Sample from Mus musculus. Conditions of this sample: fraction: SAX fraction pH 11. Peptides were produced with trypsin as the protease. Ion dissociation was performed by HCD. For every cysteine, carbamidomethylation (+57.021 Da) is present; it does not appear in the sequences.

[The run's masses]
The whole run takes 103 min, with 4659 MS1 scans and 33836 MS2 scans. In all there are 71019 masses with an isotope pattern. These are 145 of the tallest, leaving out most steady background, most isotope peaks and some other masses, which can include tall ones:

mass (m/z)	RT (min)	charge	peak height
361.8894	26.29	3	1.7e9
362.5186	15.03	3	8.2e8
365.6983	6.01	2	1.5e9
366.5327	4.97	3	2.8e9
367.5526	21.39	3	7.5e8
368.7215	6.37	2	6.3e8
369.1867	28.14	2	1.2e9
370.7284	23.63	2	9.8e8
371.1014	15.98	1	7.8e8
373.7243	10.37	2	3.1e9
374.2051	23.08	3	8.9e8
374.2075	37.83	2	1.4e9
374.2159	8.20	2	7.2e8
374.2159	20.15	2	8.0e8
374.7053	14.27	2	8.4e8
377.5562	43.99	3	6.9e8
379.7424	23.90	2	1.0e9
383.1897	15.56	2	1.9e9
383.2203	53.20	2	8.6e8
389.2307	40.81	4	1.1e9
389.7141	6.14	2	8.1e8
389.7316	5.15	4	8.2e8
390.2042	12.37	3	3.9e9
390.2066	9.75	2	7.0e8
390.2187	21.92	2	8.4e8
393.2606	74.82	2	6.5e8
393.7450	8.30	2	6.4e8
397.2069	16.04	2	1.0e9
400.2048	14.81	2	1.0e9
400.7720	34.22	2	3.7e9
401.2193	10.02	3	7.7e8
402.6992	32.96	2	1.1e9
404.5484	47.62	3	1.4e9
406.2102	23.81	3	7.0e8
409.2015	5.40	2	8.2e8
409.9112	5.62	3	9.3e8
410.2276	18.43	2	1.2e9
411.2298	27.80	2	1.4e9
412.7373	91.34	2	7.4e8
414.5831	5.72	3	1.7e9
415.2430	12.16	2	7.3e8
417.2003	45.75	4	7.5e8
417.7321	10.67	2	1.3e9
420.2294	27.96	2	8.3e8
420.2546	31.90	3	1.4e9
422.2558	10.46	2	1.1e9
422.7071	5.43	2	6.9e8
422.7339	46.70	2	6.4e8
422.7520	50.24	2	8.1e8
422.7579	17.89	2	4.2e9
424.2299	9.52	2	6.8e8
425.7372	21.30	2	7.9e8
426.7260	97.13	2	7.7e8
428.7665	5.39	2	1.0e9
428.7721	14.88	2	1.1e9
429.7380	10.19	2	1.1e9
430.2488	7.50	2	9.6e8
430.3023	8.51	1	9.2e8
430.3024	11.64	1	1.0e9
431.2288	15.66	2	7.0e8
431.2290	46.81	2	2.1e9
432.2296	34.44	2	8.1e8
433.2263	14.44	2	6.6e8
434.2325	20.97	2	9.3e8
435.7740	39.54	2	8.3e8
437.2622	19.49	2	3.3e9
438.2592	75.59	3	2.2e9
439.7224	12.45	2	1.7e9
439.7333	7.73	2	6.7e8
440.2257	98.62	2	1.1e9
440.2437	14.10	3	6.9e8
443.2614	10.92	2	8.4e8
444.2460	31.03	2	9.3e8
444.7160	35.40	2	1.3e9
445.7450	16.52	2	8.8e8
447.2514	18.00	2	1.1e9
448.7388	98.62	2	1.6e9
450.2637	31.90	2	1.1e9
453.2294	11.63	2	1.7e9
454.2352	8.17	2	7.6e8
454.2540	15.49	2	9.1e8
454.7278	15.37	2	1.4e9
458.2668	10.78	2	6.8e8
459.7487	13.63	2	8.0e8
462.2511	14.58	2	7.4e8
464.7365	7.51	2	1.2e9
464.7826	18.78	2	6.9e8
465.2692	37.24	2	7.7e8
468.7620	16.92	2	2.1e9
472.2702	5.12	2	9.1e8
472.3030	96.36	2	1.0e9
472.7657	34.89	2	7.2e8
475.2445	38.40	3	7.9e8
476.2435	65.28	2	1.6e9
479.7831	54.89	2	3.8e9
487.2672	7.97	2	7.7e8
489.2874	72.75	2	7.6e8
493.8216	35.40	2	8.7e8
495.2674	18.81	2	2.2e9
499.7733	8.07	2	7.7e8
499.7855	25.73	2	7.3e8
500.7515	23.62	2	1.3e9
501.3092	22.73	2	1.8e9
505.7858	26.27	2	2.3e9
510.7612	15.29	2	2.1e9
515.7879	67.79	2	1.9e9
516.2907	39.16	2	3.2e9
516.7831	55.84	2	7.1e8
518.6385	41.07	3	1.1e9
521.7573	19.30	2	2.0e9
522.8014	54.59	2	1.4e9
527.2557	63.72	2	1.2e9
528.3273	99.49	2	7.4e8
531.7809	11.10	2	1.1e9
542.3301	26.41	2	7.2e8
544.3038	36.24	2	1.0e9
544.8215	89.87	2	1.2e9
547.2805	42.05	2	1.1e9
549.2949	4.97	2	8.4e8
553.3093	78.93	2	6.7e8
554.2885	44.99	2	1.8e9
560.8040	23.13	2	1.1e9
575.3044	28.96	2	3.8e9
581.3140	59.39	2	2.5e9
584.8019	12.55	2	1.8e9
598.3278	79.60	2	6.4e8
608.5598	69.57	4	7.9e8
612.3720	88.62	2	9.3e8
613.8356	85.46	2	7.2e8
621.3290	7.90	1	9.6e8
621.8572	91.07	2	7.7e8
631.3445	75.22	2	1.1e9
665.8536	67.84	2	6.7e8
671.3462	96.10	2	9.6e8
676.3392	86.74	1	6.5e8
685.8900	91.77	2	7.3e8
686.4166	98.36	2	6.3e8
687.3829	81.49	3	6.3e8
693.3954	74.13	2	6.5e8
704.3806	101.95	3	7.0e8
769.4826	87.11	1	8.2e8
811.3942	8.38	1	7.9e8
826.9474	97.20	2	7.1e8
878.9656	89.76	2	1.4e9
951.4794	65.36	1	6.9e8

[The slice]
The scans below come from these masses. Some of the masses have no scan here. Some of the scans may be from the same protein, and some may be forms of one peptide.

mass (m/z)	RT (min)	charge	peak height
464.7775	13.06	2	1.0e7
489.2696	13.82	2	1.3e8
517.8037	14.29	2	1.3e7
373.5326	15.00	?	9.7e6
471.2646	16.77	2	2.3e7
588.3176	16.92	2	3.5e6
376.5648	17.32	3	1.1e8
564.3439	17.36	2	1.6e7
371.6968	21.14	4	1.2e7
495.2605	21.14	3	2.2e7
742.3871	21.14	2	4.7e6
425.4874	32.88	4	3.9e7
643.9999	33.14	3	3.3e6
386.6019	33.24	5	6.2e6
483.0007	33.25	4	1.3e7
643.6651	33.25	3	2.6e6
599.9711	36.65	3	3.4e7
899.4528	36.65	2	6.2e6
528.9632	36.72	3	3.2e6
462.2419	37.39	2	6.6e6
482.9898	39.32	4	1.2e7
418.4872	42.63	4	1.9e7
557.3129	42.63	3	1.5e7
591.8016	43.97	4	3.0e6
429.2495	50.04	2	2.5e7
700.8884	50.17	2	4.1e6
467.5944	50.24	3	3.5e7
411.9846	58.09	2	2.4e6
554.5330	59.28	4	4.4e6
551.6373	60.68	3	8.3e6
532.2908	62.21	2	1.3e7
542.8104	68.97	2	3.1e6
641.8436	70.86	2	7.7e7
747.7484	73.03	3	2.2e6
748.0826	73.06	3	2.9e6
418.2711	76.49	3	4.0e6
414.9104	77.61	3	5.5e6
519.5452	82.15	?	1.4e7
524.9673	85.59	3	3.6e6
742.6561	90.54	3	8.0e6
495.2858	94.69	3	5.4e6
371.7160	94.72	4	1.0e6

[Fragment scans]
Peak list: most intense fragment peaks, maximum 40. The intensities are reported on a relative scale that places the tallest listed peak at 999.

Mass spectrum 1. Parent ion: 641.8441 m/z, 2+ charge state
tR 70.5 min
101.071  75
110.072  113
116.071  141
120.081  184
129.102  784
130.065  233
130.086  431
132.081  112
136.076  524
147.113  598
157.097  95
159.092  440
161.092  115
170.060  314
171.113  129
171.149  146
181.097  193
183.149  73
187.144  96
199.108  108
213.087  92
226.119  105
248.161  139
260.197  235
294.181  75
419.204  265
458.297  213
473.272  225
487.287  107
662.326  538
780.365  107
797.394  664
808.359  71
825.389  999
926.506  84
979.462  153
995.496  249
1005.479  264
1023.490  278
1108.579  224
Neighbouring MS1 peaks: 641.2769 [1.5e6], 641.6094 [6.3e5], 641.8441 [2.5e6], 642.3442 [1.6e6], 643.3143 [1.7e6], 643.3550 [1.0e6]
Assignments: 147.113 y1 +K; 260.197 y2 +L; 458.297 y4 +PT; 419.204 b3 +RFD; 662.326 b6 +VSG; 825.389 b7 +Y; 1023.490 b9 +PT; 129.102 y1-H2O; 130.086 y1-NH3; 808.359 b7-NH3; 1005.479 b9-H2O; 797.394 a7; 995.496 a9; 171.113 internal-PT-CO; 181.097 internal-PT-H2O; 199.108 internal-PT; 120.081 imm(F); 136.076 imm(Y)
Sequences that fit:
1. RFDVSGYPTLK [99%]
From: Protein disulfide-isomerase A4 (Pdia4, P08003)

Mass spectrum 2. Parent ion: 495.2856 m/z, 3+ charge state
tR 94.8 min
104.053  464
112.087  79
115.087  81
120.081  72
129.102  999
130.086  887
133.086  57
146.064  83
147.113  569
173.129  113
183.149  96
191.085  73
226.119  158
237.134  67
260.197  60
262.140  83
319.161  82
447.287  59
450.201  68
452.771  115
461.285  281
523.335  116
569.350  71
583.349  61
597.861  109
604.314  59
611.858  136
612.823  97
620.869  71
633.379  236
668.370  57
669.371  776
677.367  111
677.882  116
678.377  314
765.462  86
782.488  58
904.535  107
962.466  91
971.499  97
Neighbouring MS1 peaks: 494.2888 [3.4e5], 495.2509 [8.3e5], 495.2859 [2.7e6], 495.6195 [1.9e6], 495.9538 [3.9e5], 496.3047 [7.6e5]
Assignments: 147.113 y1 +K; 262.140 y2 +D; 319.161 y3 +G; 450.201 y4 +M; 523.335 b5; 765.462 b7 +LE; 461.285 b8 2+ +R; 583.349 b10 2+ +IM; 611.858 b11 2+ +G; 669.371 b12 2+ +D; 129.102 y1-H2O; 130.086 y1-NH3; 677.367 y12-NH3 2+; 904.535 b8-NH3; 452.771 b8-NH3 2+; 183.149 a2; 104.053 imm(M); 112.087 imm(R-NH3)
Sequences that fit:
1. LPRGVLERIMGDK [99%]
From: Periostin (Postn, Q62009)

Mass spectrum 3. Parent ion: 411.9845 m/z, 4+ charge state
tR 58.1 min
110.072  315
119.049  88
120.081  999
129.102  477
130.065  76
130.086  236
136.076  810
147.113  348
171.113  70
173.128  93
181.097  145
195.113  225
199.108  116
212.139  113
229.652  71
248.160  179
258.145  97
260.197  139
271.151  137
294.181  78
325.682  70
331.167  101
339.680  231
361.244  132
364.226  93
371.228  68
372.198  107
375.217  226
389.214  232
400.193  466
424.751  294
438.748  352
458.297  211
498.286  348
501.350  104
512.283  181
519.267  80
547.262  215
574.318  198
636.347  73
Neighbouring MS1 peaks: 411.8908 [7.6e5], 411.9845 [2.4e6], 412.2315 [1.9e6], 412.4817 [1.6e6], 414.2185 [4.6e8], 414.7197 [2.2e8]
Assignments: 147.113 y1 +K; 260.197 y2 +L; 361.244 y3 +T; 458.297 y4 +P; 229.652 y4 2+; 271.151 b2 +NR; 339.680 b6 2+; 389.214 b7 2+ +V; 438.748 b8 2+ +V; 512.283 b9 2+ +F; 129.102 y1-H2O; 130.086 y1-NH3; 331.167 b6-NH3 2+; 171.113 internal-PT-CO; 181.097 internal-PT-H2O; 199.108 internal-PT; 110.072 imm(H); 120.081 imm(F); 136.076 imm(Y)
Sequences that fit:
1. NRGGRHVVFYPTLK with an M+1 precursor [99%]
From: Chitinase domain-containing protein 1 (Chid1, Q922Q9)

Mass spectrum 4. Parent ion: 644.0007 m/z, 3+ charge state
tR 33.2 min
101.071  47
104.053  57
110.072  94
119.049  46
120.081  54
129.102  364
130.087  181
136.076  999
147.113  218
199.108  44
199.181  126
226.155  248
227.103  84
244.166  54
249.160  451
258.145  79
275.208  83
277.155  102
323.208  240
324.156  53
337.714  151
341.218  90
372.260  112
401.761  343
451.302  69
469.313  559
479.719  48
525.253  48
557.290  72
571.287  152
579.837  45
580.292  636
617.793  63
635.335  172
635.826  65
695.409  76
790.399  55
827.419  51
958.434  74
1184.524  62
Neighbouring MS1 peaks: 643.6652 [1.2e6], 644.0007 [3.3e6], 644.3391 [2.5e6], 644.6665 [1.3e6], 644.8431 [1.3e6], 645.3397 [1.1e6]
Assignments: 147.113 y1 +K; 275.208 y2 +K; 372.260 y3 +P; 469.313 y4 +P; 695.409 y6 +PE; 277.155 b2 +YL; 790.399 b6; 525.253 b8 2+ +MQ; 617.793 b10 2+ +AN; 129.102 y1-H2O; 130.087 y1-NH3; 451.302 y4-H2O; 635.335 b5-H2O; 249.160 a2; 199.108 internal-PE-CO; 226.155 internal-PK; 227.103 internal-PE; 323.208 internal-PPK; 324.156 internal-PEP; 101.071 imm(Q); 104.053 imm(M); 110.072 imm(H); 136.076 imm(Y)
Sequences that fit:
1. YLYGRHMQANPEPPKK with an M+1 precursor [99%]
From: Ras suppressor protein 1 (Rsu1, Q01730)

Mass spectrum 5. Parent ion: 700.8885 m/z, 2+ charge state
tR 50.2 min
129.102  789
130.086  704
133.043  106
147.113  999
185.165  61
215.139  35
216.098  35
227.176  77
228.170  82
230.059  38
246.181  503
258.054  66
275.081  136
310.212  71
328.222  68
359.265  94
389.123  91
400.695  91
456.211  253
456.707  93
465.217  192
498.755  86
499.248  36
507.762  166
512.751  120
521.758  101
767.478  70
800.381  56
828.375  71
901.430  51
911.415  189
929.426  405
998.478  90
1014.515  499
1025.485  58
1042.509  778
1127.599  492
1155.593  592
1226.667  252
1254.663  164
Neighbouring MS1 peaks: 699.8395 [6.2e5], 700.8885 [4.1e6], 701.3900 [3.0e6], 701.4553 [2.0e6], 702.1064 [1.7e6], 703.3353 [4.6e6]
Assignments: 147.113 y1 +K; 246.181 y2 +V; 359.265 y3 +L; 275.081 b2 +CN; 389.123 b3 +N; 828.375 b7; 929.426 b8 +T; 465.217 b8 2+; 1042.509 b9 +L; 521.758 b9 2+; 1155.593 b10 +L; 1254.663 b11 +V; 129.102 y1-H2O; 130.086 y1-NH3; 228.170 y2-H2O; 328.222 y6-NH3 2+; 258.054 b2-NH3; 911.415 b8-H2O; 456.211 b8-H2O 2+; 456.707 b8-NH3 2+; 1025.485 b9-NH3; 512.751 b9-H2O 2+; 133.043 a1; 800.381 a7; 901.430 a8; 1014.515 a9; 1127.599 a10; 1226.667 a11; 215.139 internal-TL; 227.176 internal-LL
Sequences that fit:
1. CNNPRSVTLLVK [99%]
From: T-complex protein 1 subunit zeta (Cct6a, P80317)

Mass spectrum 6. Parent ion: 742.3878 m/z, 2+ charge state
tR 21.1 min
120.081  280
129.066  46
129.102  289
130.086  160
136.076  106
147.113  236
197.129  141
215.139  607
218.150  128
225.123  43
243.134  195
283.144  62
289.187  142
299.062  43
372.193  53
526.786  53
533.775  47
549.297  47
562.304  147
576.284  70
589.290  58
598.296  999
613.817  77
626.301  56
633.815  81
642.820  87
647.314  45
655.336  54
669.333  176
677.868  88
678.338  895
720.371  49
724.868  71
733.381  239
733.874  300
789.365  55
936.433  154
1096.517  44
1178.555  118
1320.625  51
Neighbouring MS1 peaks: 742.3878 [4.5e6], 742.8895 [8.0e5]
Assignments: 147.113 y1 +K; 218.150 y2 +A; 289.187 y3 +A; 677.868 y11 2+; 243.134 b2 +EI; 598.296 b9 2+; 633.815 b10 2+ +A; 669.333 b11 2+ +A; 129.102 y1-H2O; 130.086 y1-NH3; 225.123 b2-H2O; 372.193 b3-H2O; 1178.555 b9-NH3; 589.290 b9-H2O 2+; 1320.625 b11-NH3; 215.139 a2; 733.381 precursor-H2O 2+; 733.874 precursor-NH3 2+; 120.081 imm(F); 136.076 imm(Y)
Sequences that fit:
1. EIFYRRNTDAAK [90%]
From: Polypeptide N-acetylgalactosaminyltransferase 3 (Galnt3, P70419)

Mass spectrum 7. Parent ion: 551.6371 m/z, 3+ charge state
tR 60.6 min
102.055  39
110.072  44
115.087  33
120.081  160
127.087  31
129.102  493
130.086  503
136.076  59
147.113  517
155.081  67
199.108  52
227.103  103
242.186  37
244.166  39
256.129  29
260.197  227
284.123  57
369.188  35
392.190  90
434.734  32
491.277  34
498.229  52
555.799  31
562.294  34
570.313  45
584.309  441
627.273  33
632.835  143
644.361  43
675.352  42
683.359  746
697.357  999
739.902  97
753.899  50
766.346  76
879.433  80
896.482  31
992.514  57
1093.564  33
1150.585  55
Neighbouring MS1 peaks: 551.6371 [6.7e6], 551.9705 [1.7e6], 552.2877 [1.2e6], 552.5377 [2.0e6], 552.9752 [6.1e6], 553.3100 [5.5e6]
Assignments: 147.113 y1 +K; 260.197 y2 +I; 644.361 y6; 369.188 b3 +[-17.0265]-QTR; 498.229 b4 +E; 627.273 b5 +E; 392.190 b6 2+ +R; 555.799 b9 2+ +IIT; 584.309 b10 2+ +G; 632.835 b11 2+ +P; 697.357 b12 2+ +E; 753.899 b13 2+ +I; 129.102 y1-H2O; 130.086 y1-NH3; 242.186 y2-H2O; 766.346 b6-NH3; 879.433 b7-NH3; 992.514 b8-NH3; 1093.564 b9-NH3; 1150.585 b10-NH3; 127.087 internal-GP-CO; 155.081 internal-GP; 199.108 internal-PE-CO; 227.103 internal-PE; 256.129 internal-TGP; 284.123 internal-GPE; 102.055 imm(E)
Sequences that fit:
1. [-17.0265]-QTREERIITGPEIK [99%]
From: Periostin (Postn, Q62009)

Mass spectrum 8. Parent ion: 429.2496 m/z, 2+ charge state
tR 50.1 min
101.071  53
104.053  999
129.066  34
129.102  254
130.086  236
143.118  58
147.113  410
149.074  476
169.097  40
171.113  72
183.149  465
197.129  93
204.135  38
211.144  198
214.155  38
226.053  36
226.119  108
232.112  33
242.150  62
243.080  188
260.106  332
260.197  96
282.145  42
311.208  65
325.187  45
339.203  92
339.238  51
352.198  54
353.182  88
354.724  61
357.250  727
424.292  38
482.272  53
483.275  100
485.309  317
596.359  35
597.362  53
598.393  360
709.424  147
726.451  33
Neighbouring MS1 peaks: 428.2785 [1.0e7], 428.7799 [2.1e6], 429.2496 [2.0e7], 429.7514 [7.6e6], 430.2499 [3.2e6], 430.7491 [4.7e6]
Assignments: 147.113 y1 +K; 260.197 y2 +I; 357.250 y3 +P; 485.309 y5 +GA; 598.393 y6 +I; 726.451 y7 +Q; 260.106 b2 +MQ; 129.102 y1-H2O; 130.086 y1-NH3; 339.238 y3-H2O; 709.424 y7-NH3; 243.080 b2-NH3; 232.112 a2; 129.066 internal-GA; 143.118 internal-IG-CO; 169.097 internal-AP; 171.113 internal-IG; 183.149 internal-PI-CO; 211.144 internal-PI; 214.155 internal-QI-CO; 226.119 internal-GAP; 242.150 internal-QI; 339.203 internal-IGAP; 101.071 imm(Q); 104.053 imm(M)
Sequences that fit:
1. MQIGAPIK [99%]
From: Polypeptide N-acetylgalactosaminyltransferase 3 (Galnt3, P70419)

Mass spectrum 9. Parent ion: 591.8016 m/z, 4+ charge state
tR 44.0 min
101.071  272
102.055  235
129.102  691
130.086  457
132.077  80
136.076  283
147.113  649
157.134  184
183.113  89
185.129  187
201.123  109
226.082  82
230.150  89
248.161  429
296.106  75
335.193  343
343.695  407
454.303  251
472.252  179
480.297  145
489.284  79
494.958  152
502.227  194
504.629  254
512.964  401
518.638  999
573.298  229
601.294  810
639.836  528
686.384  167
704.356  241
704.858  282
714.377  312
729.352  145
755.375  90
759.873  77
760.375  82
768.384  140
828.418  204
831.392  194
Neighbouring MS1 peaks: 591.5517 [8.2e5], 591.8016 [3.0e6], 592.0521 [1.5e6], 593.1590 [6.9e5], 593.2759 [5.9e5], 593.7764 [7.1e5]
Assignments: 147.113 y1 +K; 248.161 y2 +T; 335.193 y3 +S; 639.836 y11 2+; 704.356 y12 2+ +E; 768.384 y13 2+ +Q; 755.375 y19 3+; 472.252 b4; 601.294 b5 +E; 714.377 b6 +L; 828.418 b7 +N; 129.102 y1-H2O; 130.086 y1-NH3; 230.150 y2-H2O; 759.873 y13-NH3 2+; 573.298 a5; 686.384 a6; 183.113 internal-LS-H2O; 201.123 internal-LS; 502.227 internal-SREE; 101.071 imm(Q); 102.055 imm(E); 704.858 y12 2+ 13C; 760.375 y13-NH3 2+ 13C
Sequences that fit:
1. VSREELNQETQTRETNLSTK with an M+1 precursor [99%]
From: Envoplakin (Evpl, Q9D952)

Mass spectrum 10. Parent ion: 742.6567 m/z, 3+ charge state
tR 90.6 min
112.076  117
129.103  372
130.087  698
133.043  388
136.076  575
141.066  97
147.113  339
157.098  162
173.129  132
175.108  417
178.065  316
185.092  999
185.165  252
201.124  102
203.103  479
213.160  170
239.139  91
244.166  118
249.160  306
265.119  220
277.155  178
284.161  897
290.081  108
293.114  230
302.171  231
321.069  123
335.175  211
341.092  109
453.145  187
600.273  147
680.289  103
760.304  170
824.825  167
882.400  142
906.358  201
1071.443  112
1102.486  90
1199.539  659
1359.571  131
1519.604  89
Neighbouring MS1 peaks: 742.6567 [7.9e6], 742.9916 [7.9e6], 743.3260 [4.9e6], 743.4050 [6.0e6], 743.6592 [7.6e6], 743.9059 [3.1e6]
Assignments: 147.113 y1 +K; 335.175 y3 +GM; 882.400 y7; 1102.486 y9 +GY; 1199.539 y10 +P; 600.273 y10 2+; 1359.571 y11 +C; 680.289 y11 2+; 1519.604 y12 +C; 760.304 y12 2+; 824.825 y13 2+ +E; 906.358 y14 2+ +Y; 203.103 b2 +TT; 302.171 b3 +V; 129.103 y1-H2O; 130.087 y1-NH3; 185.092 b2-H2O; 284.161 b3-H2O; 175.108 a2; 173.129 internal-TV-CO; 185.165 internal-VL-CO; 201.124 internal-TV; 213.160 internal-VL; 249.160 internal-LY-CO; 265.119 internal-YE-CO; 277.155 internal-LY; 290.081 internal-EC; 293.114 internal-YE; 321.069 internal-CC; 453.145 internal-YEC; 133.043 imm(C(cam)); 136.076 imm(Y)
Sequences that fit:
1. TTVLYECCPGYMRMEGMK [99%]
From: Periostin (Postn, Q62009)

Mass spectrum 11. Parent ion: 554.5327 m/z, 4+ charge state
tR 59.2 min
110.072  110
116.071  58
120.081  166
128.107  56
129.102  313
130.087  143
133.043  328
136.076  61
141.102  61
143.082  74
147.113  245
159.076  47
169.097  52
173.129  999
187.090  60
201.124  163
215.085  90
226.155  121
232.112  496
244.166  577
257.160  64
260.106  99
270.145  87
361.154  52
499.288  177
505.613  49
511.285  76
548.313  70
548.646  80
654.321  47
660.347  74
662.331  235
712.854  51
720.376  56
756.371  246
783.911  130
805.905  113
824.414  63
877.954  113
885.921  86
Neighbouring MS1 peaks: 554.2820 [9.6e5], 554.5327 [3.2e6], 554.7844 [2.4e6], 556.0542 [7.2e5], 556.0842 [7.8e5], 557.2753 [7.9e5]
Assignments: 147.113 y1 +K; 244.166 y2 +P; 783.911 y13 2+; 877.954 y15 2+ +ST; 201.124 b2 +SL; 361.154 b3 +C; 712.854 b13 2+; 129.102 y1-H2O; 130.087 y1-NH3; 226.155 y2-H2O; 173.129 a2; 232.112 internal-CV-CO; 260.106 internal-CV; 110.072 imm(H); 120.081 imm(F); 133.043 imm(C(cam))
Sequences that fit:
1. SLCVSTPGHRTDLFQRDPK with an M+1 precursor [90%]
From: GPI-anchor transamidase (Pigk, Q9CXY9)

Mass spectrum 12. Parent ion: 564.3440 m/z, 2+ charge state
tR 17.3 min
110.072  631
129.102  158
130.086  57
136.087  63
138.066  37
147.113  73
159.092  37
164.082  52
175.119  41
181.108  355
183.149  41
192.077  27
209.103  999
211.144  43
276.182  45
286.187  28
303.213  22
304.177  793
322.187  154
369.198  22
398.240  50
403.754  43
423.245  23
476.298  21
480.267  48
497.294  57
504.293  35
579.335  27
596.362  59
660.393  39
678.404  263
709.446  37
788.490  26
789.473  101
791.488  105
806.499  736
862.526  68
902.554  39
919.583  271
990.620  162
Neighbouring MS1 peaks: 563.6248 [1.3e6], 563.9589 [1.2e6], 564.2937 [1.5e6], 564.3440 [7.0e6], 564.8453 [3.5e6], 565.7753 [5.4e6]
Assignments: 147.113 y1 +K; 303.213 y2 +R; 497.294 y4 +GH; 596.362 y5 +V; 709.446 y6 +L; 806.499 y7 +P; 403.754 y7 2+; 919.583 y8 +L; 990.620 y9 +A; 209.103 b2 +HA; 322.187 b3 +L; 129.102 y1-H2O; 130.086 y1-NH3; 286.187 y2-NH3; 423.245 y3-NH3; 480.267 y4-NH3; 579.335 y5-NH3; 789.473 y7-NH3; 902.554 y8-NH3; 304.177 b3-H2O; 181.108 a2; 183.149 internal-LP-CO; 211.144 internal-LP; 504.293 internal-PLVGH; 660.393 internal-PLVGHR; 110.072 imm(H)
Sequences that fit:
1. HALPLVGHRK [99%]
From: Protein disulfide-isomerase A4 (Pdia4, P08003)

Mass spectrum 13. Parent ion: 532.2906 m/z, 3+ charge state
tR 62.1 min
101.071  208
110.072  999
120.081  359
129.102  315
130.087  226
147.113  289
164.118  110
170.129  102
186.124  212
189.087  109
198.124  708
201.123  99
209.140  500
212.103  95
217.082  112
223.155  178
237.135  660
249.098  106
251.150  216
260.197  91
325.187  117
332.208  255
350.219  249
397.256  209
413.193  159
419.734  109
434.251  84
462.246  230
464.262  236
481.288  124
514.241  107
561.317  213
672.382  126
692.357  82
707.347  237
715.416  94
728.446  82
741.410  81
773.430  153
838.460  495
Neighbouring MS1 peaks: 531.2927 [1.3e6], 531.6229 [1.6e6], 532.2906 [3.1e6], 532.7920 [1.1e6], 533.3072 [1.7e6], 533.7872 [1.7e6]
Assignments: no ion series assigned
Sequences that fit: unknown

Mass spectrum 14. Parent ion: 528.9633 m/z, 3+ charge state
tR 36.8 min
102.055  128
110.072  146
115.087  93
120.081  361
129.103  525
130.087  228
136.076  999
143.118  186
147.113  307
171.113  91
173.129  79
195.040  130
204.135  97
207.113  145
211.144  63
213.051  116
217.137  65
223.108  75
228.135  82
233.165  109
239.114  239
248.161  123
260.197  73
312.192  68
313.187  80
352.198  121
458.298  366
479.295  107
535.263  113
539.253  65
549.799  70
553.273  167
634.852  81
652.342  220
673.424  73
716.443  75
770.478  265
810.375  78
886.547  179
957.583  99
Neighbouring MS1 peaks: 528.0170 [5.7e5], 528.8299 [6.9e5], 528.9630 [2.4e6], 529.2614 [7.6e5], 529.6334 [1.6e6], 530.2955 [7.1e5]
Assignments: 147.113 y1 +K; 248.161 y2 +T; 458.298 y4 +PL; 673.424 y6 +SK; 770.478 y7 +P; 239.114 b2 +TH; 352.198 b3 +L; 553.273 b5 +SN; 652.342 b6 +V; 129.103 y1-H2O; 130.087 y1-NH3; 535.263 b5-H2O; 211.144 internal-PL; 312.192 internal-PLT; 313.187 internal-PSK; 110.072 imm(H); 136.076 imm(Y)
Sequences that fit:
1. THLSNVYPSKPLTK [99%]
From: Homocysteine-responsive endoplasmic reticulum-resident ubiquitin-like domain member 2 protein (Herpud2, Q9JJC9)

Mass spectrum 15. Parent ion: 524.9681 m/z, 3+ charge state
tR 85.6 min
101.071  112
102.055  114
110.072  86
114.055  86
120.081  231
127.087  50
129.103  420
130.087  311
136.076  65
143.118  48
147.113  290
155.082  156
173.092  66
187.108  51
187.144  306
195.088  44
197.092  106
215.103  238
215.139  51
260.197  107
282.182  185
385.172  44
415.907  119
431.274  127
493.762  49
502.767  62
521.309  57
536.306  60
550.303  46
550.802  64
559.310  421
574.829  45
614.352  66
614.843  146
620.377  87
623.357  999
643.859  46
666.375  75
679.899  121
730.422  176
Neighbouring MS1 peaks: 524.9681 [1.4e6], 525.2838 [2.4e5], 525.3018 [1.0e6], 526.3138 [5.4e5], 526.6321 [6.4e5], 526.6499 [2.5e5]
Assignments: 147.113 y1 +K; 260.197 y2 +L; 431.274 y7 2+; 574.829 y10 2+ +SAE; 623.357 y11 2+ +P; 415.907 y11 3+; 679.899 y12 2+ +L; 730.422 y13 2+ +T; 114.055 b1 +[+42.0106]-A; 215.103 b2 +T; 129.103 y1-H2O; 130.087 y1-NH3; 614.352 y11-H2O 2+; 614.843 y11-NH3 2+; 197.092 b2-H2O; 187.108 a2; 187.144 internal-TL-CO; 215.139 internal-TL; 385.172 internal-PSAE; 102.055 imm(E); 120.081 imm(F)
Sequences that fit:
1. [+42.0106]-ATLPSAERRAFALK [99%]
From: Dedicator of cytokinesis protein 8 (Dock8, Q8C147)

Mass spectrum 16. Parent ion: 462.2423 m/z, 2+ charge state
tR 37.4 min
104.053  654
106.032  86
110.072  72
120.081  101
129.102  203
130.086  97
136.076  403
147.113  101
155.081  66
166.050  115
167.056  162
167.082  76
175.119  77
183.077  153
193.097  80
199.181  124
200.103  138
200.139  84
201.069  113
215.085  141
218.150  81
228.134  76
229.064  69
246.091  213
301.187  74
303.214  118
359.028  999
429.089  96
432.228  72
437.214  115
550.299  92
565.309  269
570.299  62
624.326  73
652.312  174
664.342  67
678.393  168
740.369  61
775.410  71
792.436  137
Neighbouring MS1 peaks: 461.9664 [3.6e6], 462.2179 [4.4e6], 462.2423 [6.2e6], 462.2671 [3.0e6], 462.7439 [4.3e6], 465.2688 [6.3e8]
Assignments: 147.113 y1 +K; 303.214 y2 +R; 565.309 y4 +FD; 678.393 y5 +I; 792.436 y6 +N; 246.091 b2 +MN; 129.102 y1-H2O; 130.086 y1-NH3; 775.410 y6-NH3; 229.064 b2-NH3; 104.053 imm(M); 120.081 imm(F)
Sequences that fit:
1. MNIFDRK [99%]
From: Bax inhibitor 1 (Tmbim6, Q9D2C7)

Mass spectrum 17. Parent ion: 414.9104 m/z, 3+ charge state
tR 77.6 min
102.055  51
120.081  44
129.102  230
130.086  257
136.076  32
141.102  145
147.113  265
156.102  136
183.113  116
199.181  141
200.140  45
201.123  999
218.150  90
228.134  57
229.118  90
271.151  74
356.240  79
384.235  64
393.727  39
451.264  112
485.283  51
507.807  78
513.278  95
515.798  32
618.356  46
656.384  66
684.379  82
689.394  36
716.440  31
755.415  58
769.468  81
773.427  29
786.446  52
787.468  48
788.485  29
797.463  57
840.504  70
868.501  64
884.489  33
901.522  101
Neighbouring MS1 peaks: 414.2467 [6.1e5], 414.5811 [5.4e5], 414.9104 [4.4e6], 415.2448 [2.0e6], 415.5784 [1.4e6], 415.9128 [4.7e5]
Assignments: 147.113 y1 +K; 218.150 y2 +A; 716.440 y7; 901.522 y9 +NA; 451.264 y9 2+; 507.807 y10 2+ +I; 229.118 b2 +DI; 129.102 y1-H2O; 130.086 y1-NH3; 200.140 y2-H2O; 769.468 y8-H2O; 884.489 y9-NH3; 201.123 a2; 228.134 internal-IN
Sequences that fit:
1. DIINAARASLAK [99%]
From: Selenocysteine lyase (Scly, Q9JLI6)

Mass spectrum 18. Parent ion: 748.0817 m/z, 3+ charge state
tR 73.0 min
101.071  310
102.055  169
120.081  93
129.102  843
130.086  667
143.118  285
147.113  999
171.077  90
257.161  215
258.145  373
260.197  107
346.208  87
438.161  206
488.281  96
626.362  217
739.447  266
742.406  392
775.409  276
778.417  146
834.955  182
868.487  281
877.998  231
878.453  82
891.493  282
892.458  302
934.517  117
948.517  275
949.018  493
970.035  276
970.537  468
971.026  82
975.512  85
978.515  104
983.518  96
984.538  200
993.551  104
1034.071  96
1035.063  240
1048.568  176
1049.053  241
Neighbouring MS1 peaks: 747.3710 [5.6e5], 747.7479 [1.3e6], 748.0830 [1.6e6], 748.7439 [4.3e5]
Assignments: 147.113 y1 +K; 346.208 y3 +AQ; 626.362 b6; 739.447 b7 +I; 868.487 b8 +E; 778.417 b14 2+; 834.955 b15 2+ +L; 891.493 b16 2+ +L; 948.517 b17 2+ +N; 129.102 y1-H2O; 130.086 y1-NH3; 257.161 y2-H2O; 258.145 y2-NH3; 143.118 a2; 101.071 imm(Q); 102.055 imm(E); 949.018 b17 2+ 13C
Sequences that fit:
1. AVERGLIENTSTQRLLNAQK with an M+1 precursor [75%]
2. AVERGLIENTSTQRLLN[+0.9840]AQK [15%]
Either deamidation, or the instrument picked a heavier isotope.
From: Envoplakin (Evpl, Q9D952)

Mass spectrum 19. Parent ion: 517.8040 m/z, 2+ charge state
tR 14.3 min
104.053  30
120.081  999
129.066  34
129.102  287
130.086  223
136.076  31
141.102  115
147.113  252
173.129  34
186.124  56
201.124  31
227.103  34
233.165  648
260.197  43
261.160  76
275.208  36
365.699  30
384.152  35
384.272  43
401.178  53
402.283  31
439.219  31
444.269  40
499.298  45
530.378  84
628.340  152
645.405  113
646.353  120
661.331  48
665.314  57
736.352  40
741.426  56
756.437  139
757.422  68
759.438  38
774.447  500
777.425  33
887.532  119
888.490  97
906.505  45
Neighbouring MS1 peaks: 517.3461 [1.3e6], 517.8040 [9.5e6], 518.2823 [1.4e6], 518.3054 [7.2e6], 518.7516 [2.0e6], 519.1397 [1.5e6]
Assignments: 147.113 y1 +K; 275.208 y2 +K; 530.378 y4 +RV; 645.405 y5 +D; 774.447 y6 +E; 887.532 y7 +I; 444.269 y7 2+; 261.160 b2 +FI; 661.331 b5 +EDR; 888.490 b7 +VK; 129.102 y1-H2O; 130.086 y1-NH3; 756.437 y6-H2O; 757.422 y6-NH3; 233.165 a2; 384.272 internal-RVK; 401.178 internal-EDR; 499.298 internal-DRVK; 120.081 imm(F)
Sequences that fit:
1. FIEDRVKK [99%]
From: T-complex protein 1 subunit zeta (Cct6a, P80317)

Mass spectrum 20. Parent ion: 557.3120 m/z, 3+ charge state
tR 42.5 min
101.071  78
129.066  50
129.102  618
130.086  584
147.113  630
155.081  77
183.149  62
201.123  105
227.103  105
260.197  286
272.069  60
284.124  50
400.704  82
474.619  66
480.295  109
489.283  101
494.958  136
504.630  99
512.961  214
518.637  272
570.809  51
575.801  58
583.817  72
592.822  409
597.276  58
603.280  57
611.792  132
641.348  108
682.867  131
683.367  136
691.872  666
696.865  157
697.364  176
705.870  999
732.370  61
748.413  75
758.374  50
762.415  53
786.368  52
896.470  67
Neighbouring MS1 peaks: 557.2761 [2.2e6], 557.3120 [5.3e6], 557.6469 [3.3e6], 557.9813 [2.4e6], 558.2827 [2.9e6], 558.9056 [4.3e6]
Relative to scan 7, the neutral mass is about 17.02 Da heavier. Shared peaks include scan 7's y1 and y2. Moved by the same mass, divided by the ion's charge: that scan's b6 2+ to 400.704, b10 2+ to 592.822, b11 2+ to 641.348, b12 2+ to 705.870, b13 2+ to 762.415.
Assignments: 147.113 y1 +K; 260.197 y2 +I; 400.704 b6 2+; 592.822 b10 2+; 641.348 b11 2+ +P; 705.870 b12 2+ +E; 762.415 b13 2+ +I; 129.102 y1-H2O; 130.086 y1-NH3; 583.817 b10-H2O 2+; 696.865 b12-H2O 2+; 697.364 b12-NH3 2+; 101.071 a1; 155.081 internal-GP; 227.103 internal-PE; 284.124 internal-GPE
Sequences that fit:
1. QTREERIITGPEIK [90%]
From: Periostin (Postn, Q62009)

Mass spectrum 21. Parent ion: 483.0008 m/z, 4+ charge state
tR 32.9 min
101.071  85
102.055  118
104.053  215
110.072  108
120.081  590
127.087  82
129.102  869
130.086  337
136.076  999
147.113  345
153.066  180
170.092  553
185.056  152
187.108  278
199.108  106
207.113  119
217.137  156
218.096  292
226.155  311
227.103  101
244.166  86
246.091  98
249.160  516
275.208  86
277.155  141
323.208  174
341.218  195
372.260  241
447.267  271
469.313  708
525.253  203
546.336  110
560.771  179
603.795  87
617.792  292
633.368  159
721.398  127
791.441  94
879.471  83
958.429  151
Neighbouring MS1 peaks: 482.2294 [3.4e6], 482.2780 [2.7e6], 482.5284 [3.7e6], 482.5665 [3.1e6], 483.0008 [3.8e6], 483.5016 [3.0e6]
Assignments: 147.113 y1 +K; 275.208 y2 +K; 372.260 y3 +P; 469.313 y4 +P; 277.155 b2 +YL; 525.253 b8 2+; 560.771 b9 2+ +A; 617.792 b10 2+ +N; 129.102 y1-H2O; 130.086 y1-NH3; 791.441 y7-H2O; 249.160 a2; 199.108 internal-PE-CO; 226.155 internal-PK; 227.103 internal-PE; 323.208 internal-PPK; 101.071 imm(Q); 102.055 imm(E); 104.053 imm(M); 110.072 imm(H); 136.076 imm(Y)
Sequences that fit:
1. YLYGRHMQANPEPPKK [99%]
From: Ras suppressor protein 1 (Rsu1, Q01730)

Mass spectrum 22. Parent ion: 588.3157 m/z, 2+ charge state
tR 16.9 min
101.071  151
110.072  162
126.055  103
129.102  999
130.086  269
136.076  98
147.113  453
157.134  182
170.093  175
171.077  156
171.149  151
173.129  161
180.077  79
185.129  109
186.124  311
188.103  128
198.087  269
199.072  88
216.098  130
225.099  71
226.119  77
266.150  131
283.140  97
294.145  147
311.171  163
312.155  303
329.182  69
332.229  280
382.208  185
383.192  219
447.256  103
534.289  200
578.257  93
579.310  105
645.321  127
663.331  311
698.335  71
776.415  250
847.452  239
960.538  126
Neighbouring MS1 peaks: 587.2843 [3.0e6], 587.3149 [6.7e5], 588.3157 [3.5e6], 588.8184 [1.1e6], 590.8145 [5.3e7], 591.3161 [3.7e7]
Assignments: 147.113 y1 +K; 332.229 y3 +GK; 447.256 y4 +D; 534.289 y5 +S; 663.331 y6 +E; 776.415 y7 +I; 847.452 y8 +A; 960.538 y9 +L; 216.098 b2 +QS; 329.182 b3 +L; 129.102 y1-H2O; 130.086 y1-NH3; 645.321 y6-H2O; 198.087 b2-H2O; 199.072 b2-NH3; 311.171 b3-H2O; 312.155 b3-NH3; 382.208 b4-H2O; 383.192 b4-NH3; 101.071 a1; 188.103 a2; 579.310 precursor-H2O 2+; 157.134 internal-LA-CO; 185.129 internal-LA; 186.124 internal-GK
Sequences that fit:
1. QSLAIESDGKK [99%]
From: Phosphatidylcholine transfer protein (Pctp, P53808)

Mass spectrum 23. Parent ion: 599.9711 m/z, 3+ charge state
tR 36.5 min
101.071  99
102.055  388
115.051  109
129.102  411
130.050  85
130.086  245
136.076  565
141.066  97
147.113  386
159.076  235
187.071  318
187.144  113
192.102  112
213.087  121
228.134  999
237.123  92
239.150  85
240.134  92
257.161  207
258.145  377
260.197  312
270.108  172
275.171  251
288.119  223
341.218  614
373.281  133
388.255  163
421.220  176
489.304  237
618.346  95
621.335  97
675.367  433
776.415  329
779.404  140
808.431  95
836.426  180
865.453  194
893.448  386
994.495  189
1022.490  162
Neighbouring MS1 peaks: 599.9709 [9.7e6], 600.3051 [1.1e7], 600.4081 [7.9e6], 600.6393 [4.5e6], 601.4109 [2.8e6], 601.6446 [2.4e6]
Assignments: 147.113 y1 +K; 275.171 y2 +Q; 388.255 y3 +L; 489.304 y4 +T; 618.346 y5 +E; 675.367 y6 +G; 776.415 y7 +T; 421.220 b3 +YTR; 621.335 b5 +IS; 779.404 b7 +TG; 836.426 b8 +G; 893.448 b9 +G; 1022.490 b10 +E; 129.102 y1-H2O; 130.086 y1-NH3; 257.161 y2-H2O; 258.145 y2-NH3; 237.123 a2; 808.431 a8; 865.453 a9; 994.495 a10; 115.051 internal-GG; 141.066 internal-TG-H2O; 159.076 internal-TG; 187.071 internal-GE; 270.108 internal-GET-H2O; 288.119 internal-GET; 101.071 imm(Q); 102.055 imm(E); 136.076 imm(Y)
Sequences that fit:
1. YTRISTGGGETGETLQK [99%]
From: Periostin (Postn, Q62009)

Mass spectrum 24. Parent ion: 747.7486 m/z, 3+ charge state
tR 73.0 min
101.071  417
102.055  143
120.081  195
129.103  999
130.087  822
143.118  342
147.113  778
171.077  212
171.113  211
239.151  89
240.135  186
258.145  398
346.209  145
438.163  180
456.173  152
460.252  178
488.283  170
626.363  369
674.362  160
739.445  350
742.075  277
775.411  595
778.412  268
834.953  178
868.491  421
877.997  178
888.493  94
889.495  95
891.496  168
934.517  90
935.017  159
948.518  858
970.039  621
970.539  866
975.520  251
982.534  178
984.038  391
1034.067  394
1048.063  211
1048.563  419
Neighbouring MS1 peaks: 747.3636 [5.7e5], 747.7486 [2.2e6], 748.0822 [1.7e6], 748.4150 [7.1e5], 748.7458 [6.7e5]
Assignments: 147.113 y1 +K; 346.209 y3 +AQ; 460.252 y4 +N; 171.113 b2 +AV; 626.363 b6; 739.445 b7 +I; 868.491 b8 +E; 982.534 b9 +N; 778.412 b14 2+; 834.953 b15 2+ +L; 891.496 b16 2+ +L; 948.518 b17 2+ +N; 984.038 b18 2+ +A; 1048.063 b19 2+ +Q; 129.103 y1-H2O; 130.087 y1-NH3; 258.145 y2-NH3; 975.520 b18-NH3 2+; 143.118 a2; 742.075 precursor-NH3 3+; 101.071 imm(Q); 102.055 imm(E); 1048.563 b19 2+ 13C
Sequences that fit:
1. AVERGLIENTSTQRLLNAQK [99%]
From: Envoplakin (Evpl, Q9D952)

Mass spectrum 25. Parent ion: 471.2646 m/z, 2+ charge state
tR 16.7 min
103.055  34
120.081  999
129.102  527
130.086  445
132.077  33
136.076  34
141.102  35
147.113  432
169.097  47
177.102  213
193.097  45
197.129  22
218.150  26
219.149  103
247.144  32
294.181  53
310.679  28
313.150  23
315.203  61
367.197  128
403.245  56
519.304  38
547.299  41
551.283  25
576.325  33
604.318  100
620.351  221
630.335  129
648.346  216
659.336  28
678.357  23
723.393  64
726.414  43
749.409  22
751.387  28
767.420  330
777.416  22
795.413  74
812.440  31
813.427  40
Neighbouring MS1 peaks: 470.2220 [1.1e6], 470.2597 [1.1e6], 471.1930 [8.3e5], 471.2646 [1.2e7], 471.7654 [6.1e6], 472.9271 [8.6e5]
Assignments: 147.113 y1 +K; 294.181 y2 +F; 247.144 b2 +FV; 403.245 b3 +R; 547.299 b5 +GS; 648.346 b6 +T; 795.413 b7 +F; 129.102 y1-H2O; 130.086 y1-NH3; 678.357 y6-NH3; 630.335 b6-H2O; 219.149 a2; 519.304 a5; 620.351 a6; 767.420 a7; 120.081 imm(F)
Sequences that fit:
1. FVRGSTFK [99%]
From: Periostin (Postn, Q62009)

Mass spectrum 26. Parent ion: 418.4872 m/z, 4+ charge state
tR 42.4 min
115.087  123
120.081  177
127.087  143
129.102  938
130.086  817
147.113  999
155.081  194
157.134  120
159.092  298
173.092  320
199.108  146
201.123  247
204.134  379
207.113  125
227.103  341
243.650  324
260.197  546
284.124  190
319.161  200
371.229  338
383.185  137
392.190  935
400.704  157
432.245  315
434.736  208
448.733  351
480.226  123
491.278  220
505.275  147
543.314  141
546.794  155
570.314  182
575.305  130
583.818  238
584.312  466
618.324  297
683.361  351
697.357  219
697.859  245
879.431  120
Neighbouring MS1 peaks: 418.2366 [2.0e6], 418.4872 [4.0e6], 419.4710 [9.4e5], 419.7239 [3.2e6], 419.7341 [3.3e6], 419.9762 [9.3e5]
Assignments: 147.113 y1 +K; 260.197 y2 +I; 243.650 y4 2+ +PE; 543.314 y5 +G; 400.704 b6 2+; 129.102 y1-H2O; 130.086 y1-NH3; 371.229 y3-H2O; 392.190 b6-NH3 2+; 448.733 b7-NH3 2+; 505.275 b8-NH3 2+; 583.818 b10-H2O 2+; 584.312 b10-NH3 2+; 697.357 b12-NH3 2+; 127.087 internal-GP-CO; 155.081 internal-GP; 199.108 internal-PE-CO; 227.103 internal-PE; 284.124 internal-GPE; 697.859 b12-NH3 2+ 13C
Sequences that fit:
1. QTREERIITGPEIK with an M+1 precursor [90%]
From: Periostin (Postn, Q62009)

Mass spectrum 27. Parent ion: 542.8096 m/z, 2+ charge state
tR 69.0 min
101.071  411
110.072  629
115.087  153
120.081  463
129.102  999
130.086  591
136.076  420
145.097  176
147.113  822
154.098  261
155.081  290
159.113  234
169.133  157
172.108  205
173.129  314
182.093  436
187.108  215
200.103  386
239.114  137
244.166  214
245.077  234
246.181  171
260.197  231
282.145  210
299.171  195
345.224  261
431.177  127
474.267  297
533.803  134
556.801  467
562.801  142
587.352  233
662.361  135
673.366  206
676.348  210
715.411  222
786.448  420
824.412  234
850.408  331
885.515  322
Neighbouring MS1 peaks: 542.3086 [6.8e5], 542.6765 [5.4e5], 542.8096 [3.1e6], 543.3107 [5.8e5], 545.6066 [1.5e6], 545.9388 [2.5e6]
Assignments: 345.224 y3 +GRL; 474.267 y4 +E; 587.352 y5 +L; 715.411 y6 +Q; 786.448 y7 +A; 885.515 y8 +V; 200.103 b2 +QA; 299.171 b3 +V; 182.093 b2-H2O; 282.145 b3-NH3; 101.071 a1; 172.108 a2; 533.803 precursor-H2O 2+
Sequences that fit:
1. QAVAQLEGRL [99%]
From: Selenocysteine lyase (Scly, Q9JLI6)

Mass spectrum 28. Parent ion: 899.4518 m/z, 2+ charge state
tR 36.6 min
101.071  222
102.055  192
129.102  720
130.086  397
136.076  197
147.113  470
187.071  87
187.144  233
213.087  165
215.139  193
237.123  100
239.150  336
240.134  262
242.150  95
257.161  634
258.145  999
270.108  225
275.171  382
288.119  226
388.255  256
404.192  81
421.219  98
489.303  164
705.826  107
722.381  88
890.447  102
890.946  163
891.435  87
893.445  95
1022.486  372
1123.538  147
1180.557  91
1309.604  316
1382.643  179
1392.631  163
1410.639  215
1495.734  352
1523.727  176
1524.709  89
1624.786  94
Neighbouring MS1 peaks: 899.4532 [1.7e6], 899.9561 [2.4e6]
Same neutral mass as scan 23, at another charge and at about the same time. Shared peaks include scan 23's b3, b9, b10, y1, y2, y3 and y4.
Assignments: 147.113 y1 +K; 275.171 y2 +Q; 388.255 y3 +L; 489.303 y4 +T; 421.219 b3 +YTR; 722.381 b6 +IST; 893.445 b9 +GGG; 1022.486 b10 +E; 1123.538 b11 +T; 1180.557 b12 +G; 1309.604 b13 +E; 1410.639 b14 +T; 705.826 b14 2+; 1523.727 b15 +L; 129.102 y1-H2O; 130.086 y1-NH3; 257.161 y2-H2O; 258.145 y2-NH3; 404.192 b3-NH3; 1392.631 b14-H2O; 237.123 a2; 1382.643 a14; 1495.734 a15; 890.447 precursor-H2O 2+; 890.946 precursor-NH3 2+; 187.071 internal-GE; 187.144 internal-TL-CO; 215.139 internal-TL; 242.150 internal-LQ; 270.108 internal-GET-H2O; 288.119 internal-GET; 101.071 imm(Q); 102.055 imm(E); 136.076 imm(Y)
Sequences that fit:
1. YTRISTGGGETGETLQK [99%]
From: Periostin (Postn, Q62009)

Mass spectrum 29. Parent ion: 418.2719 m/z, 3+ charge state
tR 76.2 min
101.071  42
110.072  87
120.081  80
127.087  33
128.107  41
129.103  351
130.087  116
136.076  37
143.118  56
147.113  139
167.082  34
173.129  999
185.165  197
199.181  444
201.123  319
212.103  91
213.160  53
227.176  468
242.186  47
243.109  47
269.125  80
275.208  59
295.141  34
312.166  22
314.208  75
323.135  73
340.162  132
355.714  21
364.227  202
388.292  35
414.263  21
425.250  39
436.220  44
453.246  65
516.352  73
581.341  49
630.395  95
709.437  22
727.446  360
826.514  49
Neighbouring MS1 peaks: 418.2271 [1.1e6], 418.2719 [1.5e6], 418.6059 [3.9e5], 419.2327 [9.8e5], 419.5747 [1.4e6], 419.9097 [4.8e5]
Assignments: 147.113 y1 +K; 275.208 y2 +K; 388.292 y3 +L; 516.352 y5 +GA; 630.395 y6 +N; 727.446 y7 +P; 364.227 y7 2+; 826.514 y8 +V; 201.123 b2 +SL; 314.208 b3 +L; 129.103 y1-H2O; 130.087 y1-NH3; 355.714 y7-NH3 2+; 173.129 a2; 185.165 internal-LV-CO; 199.181 internal-LL-CO; 212.103 internal-PN; 213.160 internal-LV; 227.176 internal-LL; 242.186 internal-LK; 243.109 internal-NGA; 269.125 internal-PNG; 340.162 internal-PNGA; 453.246 internal-PNGAL; 581.341 internal-PNGALK
Sequences that fit:
1. SLLLVPNGALKK [99%]
From: COMM domain-containing protein 7 (Commd7, Q8BG94)

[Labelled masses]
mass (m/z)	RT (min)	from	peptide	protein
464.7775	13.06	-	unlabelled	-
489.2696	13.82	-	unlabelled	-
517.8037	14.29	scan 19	FIEDRVKK	Cct6a
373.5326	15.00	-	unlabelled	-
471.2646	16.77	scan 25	FVRGSTFK	Postn
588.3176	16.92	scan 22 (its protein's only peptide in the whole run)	QSLAIESDGKK	Pctp (rests on one peptide)
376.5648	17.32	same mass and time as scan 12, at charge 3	HALPLVGHRK	Pdia4
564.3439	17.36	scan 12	HALPLVGHRK	Pdia4
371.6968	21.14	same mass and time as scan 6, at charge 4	EIFYRRNTDAAK	Galnt3
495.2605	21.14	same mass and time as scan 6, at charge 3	EIFYRRNTDAAK	Galnt3
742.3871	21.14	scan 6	EIFYRRNTDAAK	Galnt3
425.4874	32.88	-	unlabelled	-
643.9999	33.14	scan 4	YLYGRHMQANPEPPKK with an M+1 precursor	Rsu1
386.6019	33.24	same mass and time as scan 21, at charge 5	YLYGRHMQANPEPPKK	Rsu1
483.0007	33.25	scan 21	YLYGRHMQANPEPPKK	Rsu1
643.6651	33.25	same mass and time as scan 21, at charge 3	YLYGRHMQANPEPPKK	Rsu1
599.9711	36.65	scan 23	YTRISTGGGETGETLQK	Postn
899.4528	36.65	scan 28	YTRISTGGGETGETLQK	Postn
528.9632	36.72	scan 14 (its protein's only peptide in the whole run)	THLSNVYPSKPLTK	Herpud2 (rests on one peptide)
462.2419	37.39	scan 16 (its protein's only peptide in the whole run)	MNIFDRK	Tmbim6 (rests on one peptide)
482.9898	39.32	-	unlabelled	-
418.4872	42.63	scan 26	QTREERIITGPEIK with an M+1 precursor	Postn
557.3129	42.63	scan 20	QTREERIITGPEIK	Postn
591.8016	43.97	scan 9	VSREELNQETQTRETNLSTK with an M+1 precursor	Evpl
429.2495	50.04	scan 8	MQIGAPIK	Galnt3
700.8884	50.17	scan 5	CNNPRSVTLLVK	Cct6a
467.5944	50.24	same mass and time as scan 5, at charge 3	CNNPRSVTLLVK	Cct6a
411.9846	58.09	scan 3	NRGGRHVVFYPTLK with an M+1 precursor	Chid1
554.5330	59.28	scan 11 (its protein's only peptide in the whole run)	SLCVSTPGHRTDLFQRDPK with an M+1 precursor	Pigk (rests on one peptide)
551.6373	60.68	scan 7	[-17.0265]-QTREERIITGPEIK	Postn
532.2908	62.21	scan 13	unlabelled	-
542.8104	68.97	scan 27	QAVAQLEGRL	Scly
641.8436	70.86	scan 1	RFDVSGYPTLK	Pdia4
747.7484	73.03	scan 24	AVERGLIENTSTQRLLNAQK	Evpl
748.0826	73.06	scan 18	AVERGLIENTSTQRLLNAQK with an M+1 precursor (uncertain)	Evpl
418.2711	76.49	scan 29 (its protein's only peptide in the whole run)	SLLLVPNGALKK	Commd7 (rests on one peptide)
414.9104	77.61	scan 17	DIINAARASLAK	Scly
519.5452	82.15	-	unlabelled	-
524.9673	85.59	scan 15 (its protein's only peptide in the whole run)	[+42.0106]-ATLPSAERRAFALK	Dock8 (rests on one peptide)
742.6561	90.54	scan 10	TTVLYECCPGYMRMEGMK	Postn
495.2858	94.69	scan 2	LPRGVLERIMGDK	Postn
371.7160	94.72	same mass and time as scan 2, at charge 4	LPRGVLERIMGDK	Postn

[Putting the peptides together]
- Scans 1 and 12: 2 peptides of Protein disulfide-isomerase A4 (Pdia4, P08003). These scans cover residues 239-249 and 385-394 of its 638 residues.
- Scans 2, 7, 10, 20, 23, 25, 26 and 28: 5 peptides of Periostin (Postn, Q62009). These scans cover residues 75-92, 284-296, 657-664 and 750-780 of its 838 residues.
- Scans 5 and 19: 2 peptides of T-complex protein 1 subunit zeta (Cct6a, P80317). These scans cover residues 266-273 and 366-377 of its 531 residues.
- Scans 6 and 8: 2 peptides of Polypeptide N-acetylgalactosaminyltransferase 3 (Galnt3, P70419). These scans cover residues 80-87 and 449-460 of its 633 residues.
- Scans 9, 18 and 24: 2 peptides of Envoplakin (Evpl, Q9D952). These scans cover residues 1667-1686 and 1883-1902 of its 2035 residues.
- Scans 17 and 27: 2 peptides of Selenocysteine lyase (Scly, Q9JLI6). These scans cover residues 61-72 and 423-432 of its 432 residues.